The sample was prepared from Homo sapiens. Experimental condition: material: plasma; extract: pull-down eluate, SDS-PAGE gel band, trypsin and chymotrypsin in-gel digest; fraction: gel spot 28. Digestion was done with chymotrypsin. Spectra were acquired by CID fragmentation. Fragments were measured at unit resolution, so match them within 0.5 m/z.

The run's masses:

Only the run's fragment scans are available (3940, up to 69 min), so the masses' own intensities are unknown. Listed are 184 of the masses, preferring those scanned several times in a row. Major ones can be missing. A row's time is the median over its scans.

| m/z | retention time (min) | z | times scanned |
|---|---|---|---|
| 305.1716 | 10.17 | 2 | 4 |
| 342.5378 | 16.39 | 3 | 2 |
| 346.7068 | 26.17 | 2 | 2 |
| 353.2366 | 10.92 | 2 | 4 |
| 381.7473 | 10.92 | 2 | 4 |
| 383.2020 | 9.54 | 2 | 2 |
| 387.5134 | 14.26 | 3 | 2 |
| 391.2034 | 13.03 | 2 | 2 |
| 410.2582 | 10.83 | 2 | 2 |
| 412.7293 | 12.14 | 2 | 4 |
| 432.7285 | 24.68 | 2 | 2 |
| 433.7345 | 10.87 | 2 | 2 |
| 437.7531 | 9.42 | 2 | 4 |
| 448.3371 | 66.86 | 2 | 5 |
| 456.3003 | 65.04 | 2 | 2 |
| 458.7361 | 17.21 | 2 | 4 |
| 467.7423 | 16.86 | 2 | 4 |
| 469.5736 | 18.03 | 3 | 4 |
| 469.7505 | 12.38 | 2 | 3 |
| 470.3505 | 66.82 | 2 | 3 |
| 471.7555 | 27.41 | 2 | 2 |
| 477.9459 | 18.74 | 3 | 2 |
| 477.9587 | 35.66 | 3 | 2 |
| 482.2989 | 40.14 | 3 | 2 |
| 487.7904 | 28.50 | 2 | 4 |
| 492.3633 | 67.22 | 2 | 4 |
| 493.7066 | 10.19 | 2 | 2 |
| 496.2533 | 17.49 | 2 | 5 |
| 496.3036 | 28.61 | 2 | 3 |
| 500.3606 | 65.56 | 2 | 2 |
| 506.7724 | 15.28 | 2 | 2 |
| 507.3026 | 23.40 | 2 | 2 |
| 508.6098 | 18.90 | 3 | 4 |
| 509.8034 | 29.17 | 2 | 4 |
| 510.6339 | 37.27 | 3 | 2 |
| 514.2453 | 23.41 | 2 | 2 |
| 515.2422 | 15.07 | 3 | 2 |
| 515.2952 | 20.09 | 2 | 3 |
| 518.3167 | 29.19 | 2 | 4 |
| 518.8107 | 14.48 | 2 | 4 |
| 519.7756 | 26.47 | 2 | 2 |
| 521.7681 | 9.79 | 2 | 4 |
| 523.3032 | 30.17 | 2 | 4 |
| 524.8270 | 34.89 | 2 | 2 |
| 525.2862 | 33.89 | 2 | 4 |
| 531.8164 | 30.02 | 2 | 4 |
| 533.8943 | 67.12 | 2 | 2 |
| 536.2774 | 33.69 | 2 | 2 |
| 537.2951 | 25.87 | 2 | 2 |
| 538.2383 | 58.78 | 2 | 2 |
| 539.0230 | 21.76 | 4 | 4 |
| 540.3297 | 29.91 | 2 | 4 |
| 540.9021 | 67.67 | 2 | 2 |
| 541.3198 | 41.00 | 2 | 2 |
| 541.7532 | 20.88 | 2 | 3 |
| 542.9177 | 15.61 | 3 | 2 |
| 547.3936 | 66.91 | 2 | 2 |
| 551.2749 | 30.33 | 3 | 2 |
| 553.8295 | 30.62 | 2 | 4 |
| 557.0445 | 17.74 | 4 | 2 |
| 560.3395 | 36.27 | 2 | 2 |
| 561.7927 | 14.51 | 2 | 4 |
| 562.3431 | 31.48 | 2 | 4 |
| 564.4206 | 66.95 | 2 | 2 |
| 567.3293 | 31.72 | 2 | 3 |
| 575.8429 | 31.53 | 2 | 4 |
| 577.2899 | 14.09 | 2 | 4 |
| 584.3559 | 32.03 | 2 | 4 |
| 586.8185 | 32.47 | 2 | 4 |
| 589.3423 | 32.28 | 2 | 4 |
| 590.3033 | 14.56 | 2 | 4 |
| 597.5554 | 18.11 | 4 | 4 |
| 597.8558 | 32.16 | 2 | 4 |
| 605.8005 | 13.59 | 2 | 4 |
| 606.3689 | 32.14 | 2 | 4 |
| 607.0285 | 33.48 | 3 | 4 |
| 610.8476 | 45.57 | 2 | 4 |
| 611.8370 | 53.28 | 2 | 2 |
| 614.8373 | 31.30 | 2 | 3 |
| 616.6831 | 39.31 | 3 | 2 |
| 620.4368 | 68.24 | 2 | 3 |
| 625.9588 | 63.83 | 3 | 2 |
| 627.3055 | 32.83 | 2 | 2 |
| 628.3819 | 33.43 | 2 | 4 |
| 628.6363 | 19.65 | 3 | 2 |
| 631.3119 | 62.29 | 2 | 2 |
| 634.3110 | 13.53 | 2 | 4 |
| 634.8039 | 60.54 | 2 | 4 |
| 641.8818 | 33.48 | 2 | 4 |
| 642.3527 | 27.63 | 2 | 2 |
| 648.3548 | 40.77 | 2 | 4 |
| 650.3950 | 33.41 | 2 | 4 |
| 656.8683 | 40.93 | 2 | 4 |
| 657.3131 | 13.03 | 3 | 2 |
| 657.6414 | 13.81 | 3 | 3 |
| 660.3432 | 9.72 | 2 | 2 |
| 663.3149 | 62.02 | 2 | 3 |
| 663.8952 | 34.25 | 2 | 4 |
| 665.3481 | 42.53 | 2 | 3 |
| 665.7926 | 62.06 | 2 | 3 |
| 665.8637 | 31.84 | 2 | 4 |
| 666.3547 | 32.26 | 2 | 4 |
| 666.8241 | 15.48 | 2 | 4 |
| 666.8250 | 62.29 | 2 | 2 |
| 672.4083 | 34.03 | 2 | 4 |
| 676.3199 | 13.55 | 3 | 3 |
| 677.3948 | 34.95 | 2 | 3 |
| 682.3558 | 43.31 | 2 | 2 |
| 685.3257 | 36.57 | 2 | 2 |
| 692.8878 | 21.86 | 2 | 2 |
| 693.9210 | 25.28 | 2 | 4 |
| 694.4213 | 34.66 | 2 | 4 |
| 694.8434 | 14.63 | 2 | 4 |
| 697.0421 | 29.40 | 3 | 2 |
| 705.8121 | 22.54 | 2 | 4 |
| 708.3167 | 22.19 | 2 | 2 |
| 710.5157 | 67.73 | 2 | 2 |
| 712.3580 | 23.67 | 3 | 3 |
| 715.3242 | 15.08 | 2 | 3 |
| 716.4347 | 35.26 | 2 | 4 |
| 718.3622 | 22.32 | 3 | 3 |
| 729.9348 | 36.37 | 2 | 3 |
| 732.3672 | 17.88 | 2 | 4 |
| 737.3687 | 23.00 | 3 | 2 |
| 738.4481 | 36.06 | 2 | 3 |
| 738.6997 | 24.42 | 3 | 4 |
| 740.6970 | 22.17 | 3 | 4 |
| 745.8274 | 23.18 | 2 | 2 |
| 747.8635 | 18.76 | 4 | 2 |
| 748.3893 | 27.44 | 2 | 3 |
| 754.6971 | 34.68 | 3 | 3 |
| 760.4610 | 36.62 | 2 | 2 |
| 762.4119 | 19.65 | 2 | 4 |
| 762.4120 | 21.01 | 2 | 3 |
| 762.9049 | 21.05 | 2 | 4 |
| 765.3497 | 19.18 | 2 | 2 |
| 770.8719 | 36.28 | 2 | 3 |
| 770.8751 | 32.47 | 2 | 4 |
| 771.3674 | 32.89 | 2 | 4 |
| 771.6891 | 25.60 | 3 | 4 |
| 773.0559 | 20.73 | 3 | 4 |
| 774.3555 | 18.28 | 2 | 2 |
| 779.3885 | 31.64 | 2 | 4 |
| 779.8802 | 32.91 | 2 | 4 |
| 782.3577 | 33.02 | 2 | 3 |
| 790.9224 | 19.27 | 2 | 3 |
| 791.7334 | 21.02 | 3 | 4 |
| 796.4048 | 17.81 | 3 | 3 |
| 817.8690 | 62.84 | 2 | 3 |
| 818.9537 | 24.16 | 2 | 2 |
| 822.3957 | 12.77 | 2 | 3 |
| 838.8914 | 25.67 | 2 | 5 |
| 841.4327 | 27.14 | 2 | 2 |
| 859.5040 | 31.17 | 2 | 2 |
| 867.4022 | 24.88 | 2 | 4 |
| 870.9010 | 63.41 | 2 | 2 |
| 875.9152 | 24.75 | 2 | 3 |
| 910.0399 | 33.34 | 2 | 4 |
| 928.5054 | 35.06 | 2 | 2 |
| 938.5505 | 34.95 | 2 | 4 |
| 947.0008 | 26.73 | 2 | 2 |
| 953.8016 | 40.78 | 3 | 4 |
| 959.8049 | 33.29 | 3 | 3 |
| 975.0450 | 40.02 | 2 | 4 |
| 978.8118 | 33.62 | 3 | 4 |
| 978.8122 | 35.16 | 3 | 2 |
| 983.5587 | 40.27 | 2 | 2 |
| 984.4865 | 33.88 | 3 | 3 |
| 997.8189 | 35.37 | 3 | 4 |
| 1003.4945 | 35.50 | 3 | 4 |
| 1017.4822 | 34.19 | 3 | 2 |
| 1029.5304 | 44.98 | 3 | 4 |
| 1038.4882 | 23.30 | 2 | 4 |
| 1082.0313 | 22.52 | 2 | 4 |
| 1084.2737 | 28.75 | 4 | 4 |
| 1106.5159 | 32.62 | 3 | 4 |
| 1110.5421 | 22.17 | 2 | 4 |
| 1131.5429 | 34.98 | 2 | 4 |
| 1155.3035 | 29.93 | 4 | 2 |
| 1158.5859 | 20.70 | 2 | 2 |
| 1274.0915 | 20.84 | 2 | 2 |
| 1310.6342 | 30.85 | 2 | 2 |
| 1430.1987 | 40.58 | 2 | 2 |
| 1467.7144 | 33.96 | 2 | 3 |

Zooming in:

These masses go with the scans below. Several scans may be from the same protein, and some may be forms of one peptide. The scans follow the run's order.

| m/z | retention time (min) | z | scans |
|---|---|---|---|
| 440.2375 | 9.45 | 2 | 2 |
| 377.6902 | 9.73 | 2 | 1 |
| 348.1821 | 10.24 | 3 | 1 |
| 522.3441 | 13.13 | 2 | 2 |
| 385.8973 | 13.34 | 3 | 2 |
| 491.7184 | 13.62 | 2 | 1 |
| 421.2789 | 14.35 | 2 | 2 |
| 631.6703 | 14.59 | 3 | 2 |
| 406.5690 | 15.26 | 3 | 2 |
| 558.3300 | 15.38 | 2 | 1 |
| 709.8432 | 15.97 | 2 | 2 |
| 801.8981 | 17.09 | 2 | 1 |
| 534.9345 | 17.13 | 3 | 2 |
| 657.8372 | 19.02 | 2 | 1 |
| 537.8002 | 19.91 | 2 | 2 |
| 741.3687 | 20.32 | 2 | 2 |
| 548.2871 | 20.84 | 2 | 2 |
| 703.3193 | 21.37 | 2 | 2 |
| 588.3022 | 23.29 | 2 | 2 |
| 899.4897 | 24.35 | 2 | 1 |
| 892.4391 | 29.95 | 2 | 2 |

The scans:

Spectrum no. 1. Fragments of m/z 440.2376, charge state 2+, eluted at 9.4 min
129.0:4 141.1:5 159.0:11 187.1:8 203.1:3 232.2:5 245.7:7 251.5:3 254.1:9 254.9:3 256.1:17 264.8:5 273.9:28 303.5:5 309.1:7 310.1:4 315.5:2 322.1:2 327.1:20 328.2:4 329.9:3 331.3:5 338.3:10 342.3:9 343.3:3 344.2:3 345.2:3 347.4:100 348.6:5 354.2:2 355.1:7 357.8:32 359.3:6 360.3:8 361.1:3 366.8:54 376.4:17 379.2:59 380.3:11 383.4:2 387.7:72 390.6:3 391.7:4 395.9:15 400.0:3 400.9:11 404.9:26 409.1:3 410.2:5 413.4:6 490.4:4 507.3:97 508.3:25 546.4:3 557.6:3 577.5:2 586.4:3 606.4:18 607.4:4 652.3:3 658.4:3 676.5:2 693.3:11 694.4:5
Possible peptides:
* ADSVKGRF, probability 99%
Fragment ions: 159.0 [a2] | 187.1 [b2] | 254.1 [y4²⁺] | 256.1 [b3-H2O] | 322.1 [y2] | 338.3 [y6-H2O²⁺] | 347.4 [y6²⁺] | 355.1 [b4-H2O] | 357.8 [b7²⁺] | 379.2 [y3] | 380.3 [y3 M+1] | 404.9 [y7²⁺] | 507.3 [y4] | 508.3 [y4 M+1] | 606.4 [y5] | 607.4 [y5 M+1] | 693.3 [y6] | 694.4 [y6 M+1]

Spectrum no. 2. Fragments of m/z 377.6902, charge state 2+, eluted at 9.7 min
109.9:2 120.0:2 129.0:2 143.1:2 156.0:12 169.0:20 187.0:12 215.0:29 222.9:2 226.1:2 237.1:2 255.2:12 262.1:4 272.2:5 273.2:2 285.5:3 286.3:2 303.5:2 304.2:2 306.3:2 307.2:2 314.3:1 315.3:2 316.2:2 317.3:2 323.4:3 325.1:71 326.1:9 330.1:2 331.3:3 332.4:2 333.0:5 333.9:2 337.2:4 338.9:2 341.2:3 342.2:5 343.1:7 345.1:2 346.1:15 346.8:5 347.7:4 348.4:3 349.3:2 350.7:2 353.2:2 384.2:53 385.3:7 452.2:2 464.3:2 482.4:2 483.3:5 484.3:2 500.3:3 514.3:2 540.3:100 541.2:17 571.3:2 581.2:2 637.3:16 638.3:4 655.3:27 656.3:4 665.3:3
Possible peptides:
* VDGVEVH, probability 99%
Fragment ions: 156.0 [y1] | 187.0 [a2] | 215.0 [b2] | 237.1 [y2-H2O] | 255.2 [y2] | 272.2 [b3] | 384.2 [y3] | 385.3 [y3 M+1] | 483.3 [y4] | 484.3 [y4 M+1] | 500.3 [b5] | 540.3 [y5] | 541.2 [y5 M+1] | 571.3 [a6] | 637.3 [y6-H2O] | 638.3 [y6-H2O M+1] | 655.3 [y6] | 656.3 [y6 M+1]

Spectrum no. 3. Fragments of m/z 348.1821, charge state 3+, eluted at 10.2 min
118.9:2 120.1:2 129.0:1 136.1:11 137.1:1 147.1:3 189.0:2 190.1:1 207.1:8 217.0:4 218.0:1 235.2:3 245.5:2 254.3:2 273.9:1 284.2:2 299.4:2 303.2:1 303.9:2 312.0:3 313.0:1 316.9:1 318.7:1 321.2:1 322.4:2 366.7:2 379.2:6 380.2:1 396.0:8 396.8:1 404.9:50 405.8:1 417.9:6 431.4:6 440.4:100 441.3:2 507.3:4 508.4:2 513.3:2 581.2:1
Compared with scan 1, the neutral mass is about 163.06 Da heavier. Recurring here: that scan's y3, y4 and y7²⁺.
Possible peptides:
* YADSVKGRF, probability 99%
Fragment ions: 136.1 [imm Y] | 207.1 [a2] | 235.2 [b2] | 303.9 [y5²⁺] | 379.2 [y3] | 380.2 [y3 M+1] | 396.0 [y7-H2O²⁺] | 404.9 [y7²⁺] | 440.4 [y8²⁺] | 507.3 [y4] | 508.4 [y4 M+1]

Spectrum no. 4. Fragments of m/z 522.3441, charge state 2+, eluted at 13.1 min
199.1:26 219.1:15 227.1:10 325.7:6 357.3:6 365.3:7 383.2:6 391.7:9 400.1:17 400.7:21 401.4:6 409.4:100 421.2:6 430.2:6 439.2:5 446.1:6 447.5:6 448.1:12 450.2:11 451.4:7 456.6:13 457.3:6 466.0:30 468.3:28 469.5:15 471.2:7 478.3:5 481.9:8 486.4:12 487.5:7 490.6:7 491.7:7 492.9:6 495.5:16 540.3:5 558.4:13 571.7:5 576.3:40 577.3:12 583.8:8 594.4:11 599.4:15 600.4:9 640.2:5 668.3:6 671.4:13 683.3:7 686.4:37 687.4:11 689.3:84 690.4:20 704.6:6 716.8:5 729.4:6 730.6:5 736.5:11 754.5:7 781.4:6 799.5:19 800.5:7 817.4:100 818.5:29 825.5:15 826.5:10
Possible peptides:
* LIKLKSAASL, probability 99%
Fragment ions: 199.1 [a2] | 219.1 [y2] | 227.1 [b2] | 409.4 [y8²⁺] | 430.2 [y5-H2O] | 448.1 [y5] | 450.2 [b4-H2O] | 466.0 [y9²⁺] | 468.3 [b4] | 576.3 [y6] | 577.3 [y6 M+1] | 671.4 [y7-H2O] | 683.3 [b6] | 689.3 [y7] | 690.4 [y7 M+1] | 736.5 [b7-H2O] | 754.5 [b7] | 799.5 [y8-H2O] | 817.4 [y8] | 818.5 [y8 M+1] | 825.5 [b8] | 826.5 [b8 M+1]

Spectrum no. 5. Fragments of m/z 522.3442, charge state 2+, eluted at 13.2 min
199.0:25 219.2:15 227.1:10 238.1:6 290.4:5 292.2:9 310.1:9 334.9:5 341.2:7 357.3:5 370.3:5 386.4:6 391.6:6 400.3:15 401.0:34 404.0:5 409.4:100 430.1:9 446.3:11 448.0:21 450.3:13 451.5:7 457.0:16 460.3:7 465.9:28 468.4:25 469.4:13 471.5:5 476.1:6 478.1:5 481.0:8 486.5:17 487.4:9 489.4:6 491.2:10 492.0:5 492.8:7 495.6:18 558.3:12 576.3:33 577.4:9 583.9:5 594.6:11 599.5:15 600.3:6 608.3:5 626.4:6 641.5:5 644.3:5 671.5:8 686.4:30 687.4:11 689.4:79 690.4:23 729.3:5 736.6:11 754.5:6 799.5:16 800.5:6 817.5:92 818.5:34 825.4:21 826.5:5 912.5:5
The same precursor as scan 4 and at about the same time. The peaks in common include that scan's b7, b8, y2, y6, y7, y8, y8²⁺ and y9²⁺.
Possible peptides:
* LIKLKSAASL, probability 99%
Fragment ions: 199.0 [a2] | 219.2 [y2] | 227.1 [b2] | 409.4 [y8²⁺] | 450.3 [b4-H2O] | 465.9 [y9²⁺] | 468.4 [b4] | 576.3 [y6] | 577.4 [y6 M+1] | 689.4 [y7] | 690.4 [y7 M+1] | 754.5 [b7] | 799.5 [y8-H2O] | 800.5 [y8-H2O M+1] | 817.5 [y8] | 818.5 [y8 M+1] | 825.4 [b8] | 826.5 [b8 M+1]

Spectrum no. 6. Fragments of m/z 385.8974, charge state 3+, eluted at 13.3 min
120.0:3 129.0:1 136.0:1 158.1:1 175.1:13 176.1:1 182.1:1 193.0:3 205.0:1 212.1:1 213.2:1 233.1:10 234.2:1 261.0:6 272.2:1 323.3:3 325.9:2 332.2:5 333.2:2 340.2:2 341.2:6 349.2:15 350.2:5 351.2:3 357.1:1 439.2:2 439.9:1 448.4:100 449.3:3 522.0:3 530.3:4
Possible peptides:
* LFPPKPKDTL, probability 95%
Fragment ions: 120.0 [imm F] | 233.1 [y2] | 340.2 [b3-H2O] | 448.4 [y8²⁺] | 522.0 [y9²⁺]

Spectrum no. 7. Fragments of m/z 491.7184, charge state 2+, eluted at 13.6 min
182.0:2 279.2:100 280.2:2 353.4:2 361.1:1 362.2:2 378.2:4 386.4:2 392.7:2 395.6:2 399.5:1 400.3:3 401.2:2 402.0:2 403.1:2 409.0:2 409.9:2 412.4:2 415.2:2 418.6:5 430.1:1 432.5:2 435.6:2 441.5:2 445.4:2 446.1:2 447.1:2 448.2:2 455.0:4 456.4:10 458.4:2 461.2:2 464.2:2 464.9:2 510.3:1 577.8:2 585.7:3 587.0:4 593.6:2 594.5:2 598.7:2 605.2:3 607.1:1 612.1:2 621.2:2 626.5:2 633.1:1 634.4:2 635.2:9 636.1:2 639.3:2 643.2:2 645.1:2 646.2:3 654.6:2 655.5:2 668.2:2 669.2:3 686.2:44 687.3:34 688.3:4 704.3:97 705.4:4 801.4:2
Possible peptides:
* TC(cam)GANTVPY, probability 99%
Fragment ions: 279.2 [y2] | 378.2 [y3] | 605.2 [b6] | 686.2 [b7-H2O] | 704.3 [b7] | 705.4 [b7 M+1]

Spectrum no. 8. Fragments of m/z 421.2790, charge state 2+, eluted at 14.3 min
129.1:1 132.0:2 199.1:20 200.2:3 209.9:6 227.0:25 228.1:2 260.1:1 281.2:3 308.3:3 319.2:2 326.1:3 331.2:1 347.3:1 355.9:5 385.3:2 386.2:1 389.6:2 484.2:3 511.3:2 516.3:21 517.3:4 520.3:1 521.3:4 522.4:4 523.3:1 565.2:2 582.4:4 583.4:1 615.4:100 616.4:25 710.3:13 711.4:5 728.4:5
Possible peptides:
* ILVGQAKL, probability 95%
Fragment ions: 132.0 [y1] | 199.1 [a2] | 227.0 [b2] | 326.1 [b3] | 511.3 [b5] | 516.3 [y5] | 517.3 [y5 M+1] | 565.2 [b6-NH3] | 582.4 [b6] | 583.4 [b6 M+1] | 615.4 [y6] | 616.4 [y6 M+1] | 710.3 [b7] | 728.4 [y7]

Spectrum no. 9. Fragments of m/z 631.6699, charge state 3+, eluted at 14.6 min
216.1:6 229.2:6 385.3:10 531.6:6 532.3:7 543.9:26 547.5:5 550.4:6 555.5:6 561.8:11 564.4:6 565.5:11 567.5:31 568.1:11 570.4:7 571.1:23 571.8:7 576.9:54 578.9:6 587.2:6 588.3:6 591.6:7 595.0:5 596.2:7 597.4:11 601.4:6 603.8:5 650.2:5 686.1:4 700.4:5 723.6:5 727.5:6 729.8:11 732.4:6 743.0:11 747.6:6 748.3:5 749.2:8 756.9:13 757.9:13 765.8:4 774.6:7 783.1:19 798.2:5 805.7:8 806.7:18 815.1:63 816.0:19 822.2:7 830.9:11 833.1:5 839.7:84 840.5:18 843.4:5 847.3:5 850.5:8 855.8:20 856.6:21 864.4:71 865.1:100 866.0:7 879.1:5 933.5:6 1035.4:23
Possible peptides:
* SKLTVDKSRWQQGNVF, probability 99%
Fragment ions: 216.1 [b2] | 543.9 [b14³⁺] | 564.4 [y5] | 576.9 [b15³⁺] | 601.4 [b10²⁺] | 729.8 [b12²⁺] | 732.4 [y12²⁺] | 757.9 [b13²⁺] | 783.1 [y13²⁺] | 815.1 [b14²⁺] | 839.7 [y14²⁺] | 864.4 [b15²⁺]

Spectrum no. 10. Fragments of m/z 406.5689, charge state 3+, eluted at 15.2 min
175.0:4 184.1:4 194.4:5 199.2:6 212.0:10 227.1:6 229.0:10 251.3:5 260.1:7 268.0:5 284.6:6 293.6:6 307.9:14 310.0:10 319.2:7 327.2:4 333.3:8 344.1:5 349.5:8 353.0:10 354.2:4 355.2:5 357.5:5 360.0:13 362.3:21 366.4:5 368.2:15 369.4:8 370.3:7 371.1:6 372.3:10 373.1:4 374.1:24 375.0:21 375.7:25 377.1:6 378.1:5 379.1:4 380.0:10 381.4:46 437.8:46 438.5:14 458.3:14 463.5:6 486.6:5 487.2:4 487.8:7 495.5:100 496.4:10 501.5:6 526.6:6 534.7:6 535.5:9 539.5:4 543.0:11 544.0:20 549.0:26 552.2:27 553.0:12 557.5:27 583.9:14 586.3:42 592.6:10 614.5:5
Possible peptides:
* NNDIM(ox)LIKLK, probability 99%
Fragment ions: 212.0 [b2-NH3] | 229.0 [b2] | 260.1 [y2] | 307.9 [y5²⁺] | 344.1 [b3] | 381.4 [y6²⁺] | 437.8 [y7²⁺] | 495.5 [y8²⁺] | 552.2 [y9²⁺] | 586.3 [b5-H2O] | 614.5 [y5]

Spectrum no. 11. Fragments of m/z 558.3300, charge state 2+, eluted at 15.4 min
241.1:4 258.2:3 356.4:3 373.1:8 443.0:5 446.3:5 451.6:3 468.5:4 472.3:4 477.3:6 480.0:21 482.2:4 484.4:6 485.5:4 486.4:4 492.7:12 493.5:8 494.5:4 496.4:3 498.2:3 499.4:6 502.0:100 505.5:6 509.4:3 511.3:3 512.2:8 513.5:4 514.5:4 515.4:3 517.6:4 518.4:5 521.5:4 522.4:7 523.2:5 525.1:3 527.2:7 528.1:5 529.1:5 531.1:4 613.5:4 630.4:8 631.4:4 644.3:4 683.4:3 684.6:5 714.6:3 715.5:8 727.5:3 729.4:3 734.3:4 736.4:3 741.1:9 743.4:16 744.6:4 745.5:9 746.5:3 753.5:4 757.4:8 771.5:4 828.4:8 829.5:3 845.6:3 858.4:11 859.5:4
Possible peptides:
* TRDLASIARL, probability 99%
Fragment ions: 241.1 [b2-NH3] | 258.2 [b2] | 373.1 [b3] | 472.3 [y4] | 492.7 [b9²⁺] | 630.4 [y6] | 631.4 [y6 M+1] | 644.3 [b6] | 743.4 [y7] | 744.6 [y7 M+1] | 757.4 [b7] | 828.4 [b8] | 829.5 [b8 M+1] | 858.4 [y8] | 859.5 [y8 M+1]

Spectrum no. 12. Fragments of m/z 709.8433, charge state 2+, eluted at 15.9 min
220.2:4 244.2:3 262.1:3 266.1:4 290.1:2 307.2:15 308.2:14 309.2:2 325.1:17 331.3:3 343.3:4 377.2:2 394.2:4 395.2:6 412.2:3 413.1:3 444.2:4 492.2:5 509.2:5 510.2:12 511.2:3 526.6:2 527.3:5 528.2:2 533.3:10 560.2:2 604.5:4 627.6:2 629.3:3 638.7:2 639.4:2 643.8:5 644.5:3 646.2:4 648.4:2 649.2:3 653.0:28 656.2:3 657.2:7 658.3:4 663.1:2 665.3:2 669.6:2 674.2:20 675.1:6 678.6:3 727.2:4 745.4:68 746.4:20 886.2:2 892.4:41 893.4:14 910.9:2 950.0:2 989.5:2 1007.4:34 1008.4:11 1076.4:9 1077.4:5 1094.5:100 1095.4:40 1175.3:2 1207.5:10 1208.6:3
Possible peptides:
* NPISDFPDTTSPK, probability 99%
Fragment ions: 244.2 [y2] | 307.2 [b3-H2O] | 325.1 [b3] | 331.3 [y3] | 394.2 [b4-H2O] | 395.2 [b4-NH3] | 412.2 [b4] | 509.2 [b5-H2O] | 510.2 [b5-NH3] | 511.2 [b5-NH3 M+1] | 527.3 [b5] | 528.2 [b5 M+1] | 533.3 [y5] | 648.4 [y6] | 653.0 [y12²⁺] | 656.2 [b6-H2O] | 657.2 [b6-NH3] | 674.2 [b6] | 675.1 [b6 M+1] | 727.2 [y7-H2O] | 745.4 [y7] | 746.4 [y7 M+1] | 892.4 [y8] | 893.4 [y8 M+1] | 989.5 [y9-H2O] | 1007.4 [y9] | 1008.4 [y9 M+1] | 1076.4 [y10-H2O] | 1094.5 [y10] | 1095.4 [y10 M+1] | 1207.5 [y11] | 1208.6 [y11 M+1]

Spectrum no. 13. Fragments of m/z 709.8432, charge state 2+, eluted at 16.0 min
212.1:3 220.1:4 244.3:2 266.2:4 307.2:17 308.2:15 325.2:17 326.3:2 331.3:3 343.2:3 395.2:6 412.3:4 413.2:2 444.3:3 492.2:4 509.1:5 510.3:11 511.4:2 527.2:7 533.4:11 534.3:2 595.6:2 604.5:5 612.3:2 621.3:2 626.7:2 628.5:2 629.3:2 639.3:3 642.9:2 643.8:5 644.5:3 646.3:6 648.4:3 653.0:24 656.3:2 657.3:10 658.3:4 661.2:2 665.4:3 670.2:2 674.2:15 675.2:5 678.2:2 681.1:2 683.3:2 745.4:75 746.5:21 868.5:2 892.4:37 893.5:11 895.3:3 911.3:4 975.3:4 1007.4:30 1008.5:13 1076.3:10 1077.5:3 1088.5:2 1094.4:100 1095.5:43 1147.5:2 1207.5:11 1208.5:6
The same precursor as scan 12 and at about the same time. Shared peaks include that scan's y5, y6, y7, y8, y9, y10, y11 and y12²⁺.
Possible peptides:
* NPISDFPDTTSPK, probability 99%
Fragment ions: 212.1 [b2] | 244.3 [y2] | 307.2 [b3-H2O] | 325.2 [b3] | 331.3 [y3] | 395.2 [b4-NH3] | 412.3 [b4] | 509.1 [b5-H2O] | 510.3 [b5-NH3] | 511.4 [b5-NH3 M+1] | 527.2 [b5] | 533.4 [y5] | 534.3 [y5 M+1] | 646.3 [a6] | 648.4 [y6] | 653.0 [y12²⁺] | 656.3 [b6-H2O] | 657.3 [b6-NH3] | 658.3 [b6-NH3 M+1] | 674.2 [b6] | 675.2 [b6 M+1] | 745.4 [y7] | 746.5 [y7 M+1] | 892.4 [y8] | 893.5 [y8 M+1] | 1007.4 [y9] | 1008.5 [y9 M+1] | 1076.3 [y10-H2O] | 1088.5 [b10] | 1094.4 [y10] | 1095.5 [y10 M+1] | 1147.5 [a11] | 1207.5 [y11] | 1208.5 [y11 M+1]

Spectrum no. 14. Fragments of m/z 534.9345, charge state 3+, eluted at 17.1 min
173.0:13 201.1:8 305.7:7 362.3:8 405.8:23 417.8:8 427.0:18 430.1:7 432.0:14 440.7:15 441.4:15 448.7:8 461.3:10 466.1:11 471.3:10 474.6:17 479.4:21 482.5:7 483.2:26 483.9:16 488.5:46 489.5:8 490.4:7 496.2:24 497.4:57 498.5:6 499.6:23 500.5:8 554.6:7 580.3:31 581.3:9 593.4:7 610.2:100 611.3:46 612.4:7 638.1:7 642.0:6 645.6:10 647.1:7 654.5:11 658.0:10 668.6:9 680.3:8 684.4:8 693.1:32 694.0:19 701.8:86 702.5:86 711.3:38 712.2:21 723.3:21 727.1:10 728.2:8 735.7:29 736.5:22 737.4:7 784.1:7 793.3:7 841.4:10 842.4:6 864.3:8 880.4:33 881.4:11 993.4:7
Possible peptides:
* TVLHQDWLNGKEY, probability 99%
Fragment ions: 173.0 [a2] | 201.1 [b2] | 305.7 [y5²⁺] | 362.3 [y6²⁺] | 440.7 [b7²⁺] | 488.5 [b8-H2O²⁺] | 496.2 [y4] | 497.4 [b8²⁺] | 610.2 [y5] | 611.3 [y5 M+1] | 645.6 [y10²⁺] | 647.1 [b11²⁺] | 701.8 [y11²⁺] | 711.3 [b12²⁺] | 723.3 [y6] | 880.4 [b7] | 881.4 [b7 M+1] | 993.4 [b8]

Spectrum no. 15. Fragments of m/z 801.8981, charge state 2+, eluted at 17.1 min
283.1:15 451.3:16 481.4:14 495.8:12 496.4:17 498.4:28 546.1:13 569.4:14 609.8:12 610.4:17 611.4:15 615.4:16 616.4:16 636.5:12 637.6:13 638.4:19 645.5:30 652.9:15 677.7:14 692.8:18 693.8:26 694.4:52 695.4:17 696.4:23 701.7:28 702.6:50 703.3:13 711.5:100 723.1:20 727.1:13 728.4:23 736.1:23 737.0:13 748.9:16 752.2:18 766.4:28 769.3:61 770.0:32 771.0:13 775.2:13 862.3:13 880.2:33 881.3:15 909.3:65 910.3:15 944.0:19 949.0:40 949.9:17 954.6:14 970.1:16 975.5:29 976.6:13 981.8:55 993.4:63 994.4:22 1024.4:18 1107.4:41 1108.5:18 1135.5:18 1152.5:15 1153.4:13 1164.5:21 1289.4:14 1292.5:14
The same neutral mass as scan 14, at another charge and at about the same time. Shared peaks include that scan's b7, b8, b12²⁺, y6, y10²⁺ and y11²⁺.
Possible peptides:
* TVLHQDWLNGKEY, probability 99%
Fragment ions: 645.5 [y10²⁺] | 701.7 [y11²⁺] | 711.5 [b12²⁺] | 723.1 [y6] | 862.3 [b7-H2O] | 880.2 [b7] | 881.3 [b7 M+1] | 909.3 [y7] | 910.3 [y7 M+1] | 993.4 [b8] | 994.4 [b8 M+1] | 1024.4 [y8] | 1107.4 [b9] | 1108.5 [b9 M+1] | 1152.5 [y9] | 1153.4 [y9 M+1] | 1164.5 [b10] | 1289.4 [y10] | 1292.5 [b11]

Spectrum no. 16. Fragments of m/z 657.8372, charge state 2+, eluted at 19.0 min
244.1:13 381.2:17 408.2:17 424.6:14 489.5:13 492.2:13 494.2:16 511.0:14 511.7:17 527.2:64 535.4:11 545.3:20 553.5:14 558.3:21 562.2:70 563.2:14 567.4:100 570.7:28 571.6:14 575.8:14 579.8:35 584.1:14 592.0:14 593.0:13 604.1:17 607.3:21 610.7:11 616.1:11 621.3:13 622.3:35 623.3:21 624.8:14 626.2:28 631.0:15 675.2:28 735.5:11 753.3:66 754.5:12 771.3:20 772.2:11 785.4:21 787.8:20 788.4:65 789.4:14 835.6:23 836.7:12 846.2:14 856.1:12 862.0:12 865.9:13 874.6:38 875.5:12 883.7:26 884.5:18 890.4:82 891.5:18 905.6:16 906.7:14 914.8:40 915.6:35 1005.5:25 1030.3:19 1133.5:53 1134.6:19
Possible peptides:
* GVQEIIIHDQY, probability 99%
Fragment ions: 527.2 [b5] | 562.2 [y4] | 563.2 [y4 M+1] | 567.4 [b10²⁺] | 579.8 [y9²⁺] | 622.3 [b6-H2O] | 675.2 [y5] | 753.3 [b7] | 754.5 [b7 M+1] | 771.3 [y6-NH3] | 772.2 [y6-NH3 M+1] | 788.4 [y6] | 789.4 [y6 M+1] | 890.4 [b8] | 891.5 [b8 M+1] | 1005.5 [b9] | 1030.3 [y8] | 1133.5 [b10] | 1134.6 [b10 M+1]

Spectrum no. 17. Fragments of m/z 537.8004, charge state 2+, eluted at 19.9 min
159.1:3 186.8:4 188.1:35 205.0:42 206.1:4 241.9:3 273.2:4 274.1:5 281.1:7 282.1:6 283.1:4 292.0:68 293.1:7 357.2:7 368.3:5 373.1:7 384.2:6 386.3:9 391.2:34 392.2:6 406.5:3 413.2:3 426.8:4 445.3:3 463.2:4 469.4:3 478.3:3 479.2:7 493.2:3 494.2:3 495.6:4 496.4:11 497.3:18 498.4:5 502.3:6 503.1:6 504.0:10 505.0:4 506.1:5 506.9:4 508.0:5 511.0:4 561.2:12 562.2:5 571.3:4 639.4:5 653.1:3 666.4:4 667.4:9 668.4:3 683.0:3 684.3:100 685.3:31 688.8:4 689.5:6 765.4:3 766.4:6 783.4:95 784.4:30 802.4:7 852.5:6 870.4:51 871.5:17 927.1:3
Possible peptides:
* SGKLQGIVSW, probability 99%
Fragment ions: 159.1 [imm W] | 205.0 [y1] | 273.2 [b3] | 274.1 [y2-H2O] | 292.0 [y2] | 373.1 [y3-H2O] | 386.3 [b4] | 391.2 [y3] | 392.2 [y3 M+1] | 497.3 [b5-NH3] | 498.4 [b5-NH3 M+1] | 504.0 [y4] | 505.0 [y4 M+1] | 561.2 [y5] | 562.2 [y5 M+1] | 571.3 [b6] | 666.4 [b7-H2O] | 667.4 [b7-NH3] | 668.4 [b7-NH3 M+1] | 684.3 [b7] | 685.3 [b7 M+1] | 765.4 [b8-H2O] | 766.4 [b8-NH3] | 783.4 [b8] | 784.4 [b8 M+1] | 802.4 [y7] | 870.4 [b9] | 871.5 [b9 M+1]

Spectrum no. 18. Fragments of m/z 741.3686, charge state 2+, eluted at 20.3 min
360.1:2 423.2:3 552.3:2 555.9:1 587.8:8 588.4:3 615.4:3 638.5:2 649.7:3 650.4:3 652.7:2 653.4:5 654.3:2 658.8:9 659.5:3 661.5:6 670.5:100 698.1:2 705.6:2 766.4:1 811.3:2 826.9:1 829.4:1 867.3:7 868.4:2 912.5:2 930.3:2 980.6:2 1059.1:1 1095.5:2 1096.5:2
Possible peptides:
* AAPM(ox)DITLTETRF, probability 98%
Fragment ions: 423.2 [y3] | 552.3 [y4] | 615.4 [b6] | 653.4 [y5] | 654.3 [y5 M+1] | 658.8 [b12²⁺] | 661.5 [y11-H2O²⁺] | 670.5 [y11²⁺] | 867.3 [y7] | 868.4 [y7 M+1]

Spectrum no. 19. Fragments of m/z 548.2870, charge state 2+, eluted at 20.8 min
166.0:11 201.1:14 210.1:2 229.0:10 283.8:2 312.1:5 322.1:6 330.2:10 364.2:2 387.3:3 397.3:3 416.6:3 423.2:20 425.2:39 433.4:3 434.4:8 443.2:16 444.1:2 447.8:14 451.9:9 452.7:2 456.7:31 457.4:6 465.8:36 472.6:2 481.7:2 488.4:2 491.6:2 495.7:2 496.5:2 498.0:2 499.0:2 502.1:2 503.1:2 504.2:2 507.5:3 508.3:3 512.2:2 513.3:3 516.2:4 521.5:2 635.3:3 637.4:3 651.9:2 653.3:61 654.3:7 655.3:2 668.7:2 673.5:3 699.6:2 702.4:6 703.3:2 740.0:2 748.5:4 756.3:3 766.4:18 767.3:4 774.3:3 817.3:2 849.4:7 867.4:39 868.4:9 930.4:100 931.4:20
Against scan 18, this peptide measures about 386.16 Da lighter. Recurring here: that scan's y3, y5 and y7. Shifted by that mass, divided by the ion's charge: scan 18's b6 to 229.0 (b2 here), b12²⁺ to 465.8 (b8²⁺ here), y4 to 166.0 (y1 here).
Possible peptides:
* DITLTETRF, probability 99%
Fragment ions: 166.0 [y1] | 201.1 [a2] | 229.0 [b2] | 312.1 [b3-H2O] | 322.1 [y2] | 330.2 [b3] | 423.2 [y3] | 425.2 [b4-H2O or y7-H2O²⁺] | 443.2 [b4] | 444.1 [b4 M+1] | 465.8 [b8²⁺] | 516.2 [a5] | 635.3 [y5-H2O] | 653.3 [y5] | 654.3 [y5 M+1] | 756.3 [b7-H2O] | 766.4 [y6] | 767.3 [y6 M+1] | 774.3 [b7] | 849.4 [y7-H2O] | 867.4 [y7] | 868.4 [y7 M+1] | 930.4 [b8] | 931.4 [b8 M+1]

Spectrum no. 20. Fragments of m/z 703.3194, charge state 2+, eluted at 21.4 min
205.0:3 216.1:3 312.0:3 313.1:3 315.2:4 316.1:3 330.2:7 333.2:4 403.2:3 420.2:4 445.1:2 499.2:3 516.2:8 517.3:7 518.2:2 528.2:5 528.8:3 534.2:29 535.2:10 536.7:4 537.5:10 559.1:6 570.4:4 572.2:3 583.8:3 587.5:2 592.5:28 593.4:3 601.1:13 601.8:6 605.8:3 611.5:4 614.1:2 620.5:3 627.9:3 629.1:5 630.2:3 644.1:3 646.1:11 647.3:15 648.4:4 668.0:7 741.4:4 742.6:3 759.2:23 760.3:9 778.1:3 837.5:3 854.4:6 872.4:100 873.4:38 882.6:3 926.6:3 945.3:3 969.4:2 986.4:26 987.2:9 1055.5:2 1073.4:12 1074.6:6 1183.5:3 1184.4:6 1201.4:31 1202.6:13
Possible peptides:
* HFC(cam)GGSLINSQW, probability 99%
Fragment ions: 205.0 [y1] | 333.2 [y2] | 420.2 [y3] | 445.1 [b3] | 516.2 [y4-H2O] | 534.2 [y4] | 535.2 [y4 M+1] | 537.5 [b10²⁺] | 559.1 [b5] | 601.1 [b11²⁺] | 646.1 [b6] | 647.3 [y5] | 648.4 [y5 M+1] | 759.2 [b7] | 760.3 [y6] | 854.4 [b8-H2O] | 872.4 [b8] | 873.4 [b8 M+1] | 969.4 [b9-NH3] | 986.4 [b9] | 987.2 [b9 M+1] | 1073.4 [b10] | 1074.6 [b10 M+1] | 1183.5 [b11-H2O] | 1184.4 [b11-NH3] | 1201.4 [b11] | 1202.6 [b11 M+1]

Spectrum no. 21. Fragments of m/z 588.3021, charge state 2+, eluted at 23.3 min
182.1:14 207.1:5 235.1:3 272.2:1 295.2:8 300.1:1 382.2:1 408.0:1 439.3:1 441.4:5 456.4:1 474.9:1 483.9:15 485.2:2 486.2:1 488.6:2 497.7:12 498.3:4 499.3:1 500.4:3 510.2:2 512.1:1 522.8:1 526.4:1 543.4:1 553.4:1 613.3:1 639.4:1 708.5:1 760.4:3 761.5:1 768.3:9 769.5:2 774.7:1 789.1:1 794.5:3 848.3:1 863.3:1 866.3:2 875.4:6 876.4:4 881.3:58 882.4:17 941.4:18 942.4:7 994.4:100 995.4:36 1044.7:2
Possible peptides:
* SFFKEEIIY, probability 99%
Fragment ions: 182.1 [y1] | 207.1 [a2] | 235.1 [b2] | 295.2 [y2] | 441.4 [b7²⁺] | 497.7 [b8²⁺] | 768.3 [b6] | 794.5 [y6] | 881.3 [b7] | 882.4 [b7 M+1] | 941.4 [y7] | 942.4 [y7 M+1] | 994.4 [b8] | 995.4 [b8 M+1]

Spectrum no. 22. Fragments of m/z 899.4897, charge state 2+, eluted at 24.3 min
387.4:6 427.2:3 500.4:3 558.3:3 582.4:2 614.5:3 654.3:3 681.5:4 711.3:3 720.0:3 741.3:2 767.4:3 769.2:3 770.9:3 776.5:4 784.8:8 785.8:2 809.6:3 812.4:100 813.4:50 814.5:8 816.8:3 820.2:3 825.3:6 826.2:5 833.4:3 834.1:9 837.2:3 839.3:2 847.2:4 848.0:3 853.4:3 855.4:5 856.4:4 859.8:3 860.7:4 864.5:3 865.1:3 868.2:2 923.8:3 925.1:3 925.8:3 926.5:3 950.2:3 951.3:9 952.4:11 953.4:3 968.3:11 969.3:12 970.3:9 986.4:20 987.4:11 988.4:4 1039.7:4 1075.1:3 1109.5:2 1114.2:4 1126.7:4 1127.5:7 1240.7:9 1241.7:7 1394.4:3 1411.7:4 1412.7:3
Possible peptides:
* IDETVNSNIPTNLRVL, probability 99%
Fragment ions: 387.4 [y3] | 500.4 [y4] | 558.3 [b5] | 614.5 [y5] | 654.3 [b6-H2O] | 741.3 [b7-H2O] | 812.4 [y7] | 813.4 [y7 M+1] | 834.1 [b15²⁺ or y15-H2O²⁺] | 855.4 [b8-H2O] | 968.3 [b9-H2O] | 969.3 [b9-NH3] | 970.3 [b9-NH3 M+1] | 986.4 [b9] | 987.4 [b9 M+1] | 1039.7 [y9] | 1126.7 [y10] | 1240.7 [y11] | 1241.7 [y11 M+1] | 1411.7 [b13] | 1412.7 [b13 M+1]

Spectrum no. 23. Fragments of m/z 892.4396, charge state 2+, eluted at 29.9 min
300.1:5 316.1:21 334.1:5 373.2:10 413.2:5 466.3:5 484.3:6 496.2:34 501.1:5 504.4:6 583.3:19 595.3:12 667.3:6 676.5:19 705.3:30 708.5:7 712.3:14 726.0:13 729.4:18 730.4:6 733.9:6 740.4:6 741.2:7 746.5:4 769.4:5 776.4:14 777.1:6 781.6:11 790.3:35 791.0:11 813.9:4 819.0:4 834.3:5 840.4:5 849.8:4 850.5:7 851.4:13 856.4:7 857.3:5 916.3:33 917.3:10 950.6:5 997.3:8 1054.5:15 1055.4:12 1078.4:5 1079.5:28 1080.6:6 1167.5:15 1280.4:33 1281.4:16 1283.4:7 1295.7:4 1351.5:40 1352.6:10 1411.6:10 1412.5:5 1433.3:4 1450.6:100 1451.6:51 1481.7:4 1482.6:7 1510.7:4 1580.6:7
Possible peptides:
* C(cam)LVKGFYPSDIAVEW, probability 99%
Fragment ions: 316.1 [y2-H2O] | 334.1 [y2] | 373.2 [b3] | 484.3 [b4-NH3] | 501.1 [b4] | 504.4 [y4] | 676.5 [b12²⁺] | 705.3 [b6] | 726.0 [b13²⁺] | 790.3 [b14²⁺] | 840.4 [a7] | 850.5 [b7-H2O] | 851.4 [b7-NH3] | 916.3 [y8] | 917.3 [y8 M+1] | 1079.5 [y9] | 1080.6 [y9 M+1] | 1167.5 [b10] | 1280.4 [b11] | 1281.4 [b11 M+1] | 1283.4 [y11] | 1351.5 [b12] | 1352.6 [b12 M+1] | 1411.6 [y12] | 1412.5 [y12 M+1] | 1450.6 [b13] | 1451.6 [b13 M+1] | 1510.7 [y13]

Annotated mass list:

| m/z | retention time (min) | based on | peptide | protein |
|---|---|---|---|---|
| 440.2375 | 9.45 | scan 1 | ADSVKGRF | Immunoglobulin alpha-2 heavy chain (P0DOX2) (or a close relative) |
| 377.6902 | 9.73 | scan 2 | VDGVEVH | Immunoglobulin gamma-1 heavy chain (P0DOX5) (or a close relative) |
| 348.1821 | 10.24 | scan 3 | YADSVKGRF | Immunoglobulin alpha-2 heavy chain (P0DOX2) (or a close relative) |
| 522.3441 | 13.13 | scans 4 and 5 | LIKLKSAASL | PRSS1 of Bos taurus, a contaminant |
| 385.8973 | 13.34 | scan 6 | LFPPKPKDTL | Immunoglobulin gamma-1 heavy chain (P0DOX5) (or a close relative) |
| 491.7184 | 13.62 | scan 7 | TC(cam)GANTVPY | PRSS1 of Bos taurus, a contaminant |
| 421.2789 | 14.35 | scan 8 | ILVGQAKL | C4BPA |
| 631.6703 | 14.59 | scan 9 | SKLTVDKSRWQQGNVF | Immunoglobulin gamma-1 heavy chain (P0DOX5) (or a close relative) |
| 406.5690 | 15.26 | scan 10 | NNDIM(ox)LIKLK | PRSS1 of Bos taurus, a contaminant |
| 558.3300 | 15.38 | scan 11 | TRDLASIARL | THBS1 |
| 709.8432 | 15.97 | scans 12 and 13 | NPISDFPDTTSPK | KNG1 |
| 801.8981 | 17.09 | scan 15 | TVLHQDWLNGKEY | Immunoglobulin gamma-1 heavy chain (P0DOX5) (or a close relative) |
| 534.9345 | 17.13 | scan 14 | TVLHQDWLNGKEY | Immunoglobulin gamma-1 heavy chain (P0DOX5) (or a close relative) |
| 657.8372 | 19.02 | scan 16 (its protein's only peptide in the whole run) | GVQEIIIHDQY | F11 (rests on one peptide) |
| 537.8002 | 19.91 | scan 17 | SGKLQGIVSW | PRSS1 of Bos taurus, a contaminant |
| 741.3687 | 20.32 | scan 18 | AAPM(ox)DITLTETRF | C4BPA |
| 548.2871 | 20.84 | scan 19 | DITLTETRF | C4BPA |
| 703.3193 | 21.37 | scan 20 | HFC(cam)GGSLINSQW | PRSS1 of Bos taurus, a contaminant |
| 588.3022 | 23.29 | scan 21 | SFFKEEIIY | C4BPA |
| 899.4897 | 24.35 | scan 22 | IDETVNSNIPTNLRVL | FGB |
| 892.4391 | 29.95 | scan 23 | C(cam)LVKGFYPSDIAVEW | Immunoglobulin gamma-1 heavy chain (P0DOX5) (or a close relative) |

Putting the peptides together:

- Scans 1 and 3: 2 peptides of Immunoglobulin alpha-2 heavy chain (P0DOX2). These scans cover residues 59-67 of its 455 residues. Each could also come from a close relative.
- Scans 2, 6, 9, 14, 15 and 23: 5 peptides of Immunoglobulin gamma-1 heavy chain (P0DOX5). These scans cover residues 244-253, 281-287, 309-321, 369-383 and 410-425 of its 449 residues. Each could also come from a close relative.
- Scans 4, 5, 7, 10, 17 and 20: 5 peptides of Serine protease 1 (PRSS1, P00760, Bos taurus), a common contaminant. These scans cover residues 29-37, 46-57, 105-119 and 207-216 of its 246 residues.
- Scans 8, 18, 19 and 21: 4 peptides of C4b-binding protein alpha chain (C4BPA, P04003). These scans cover residues 59-71, 444-452 and 459-466 of its 597 residues.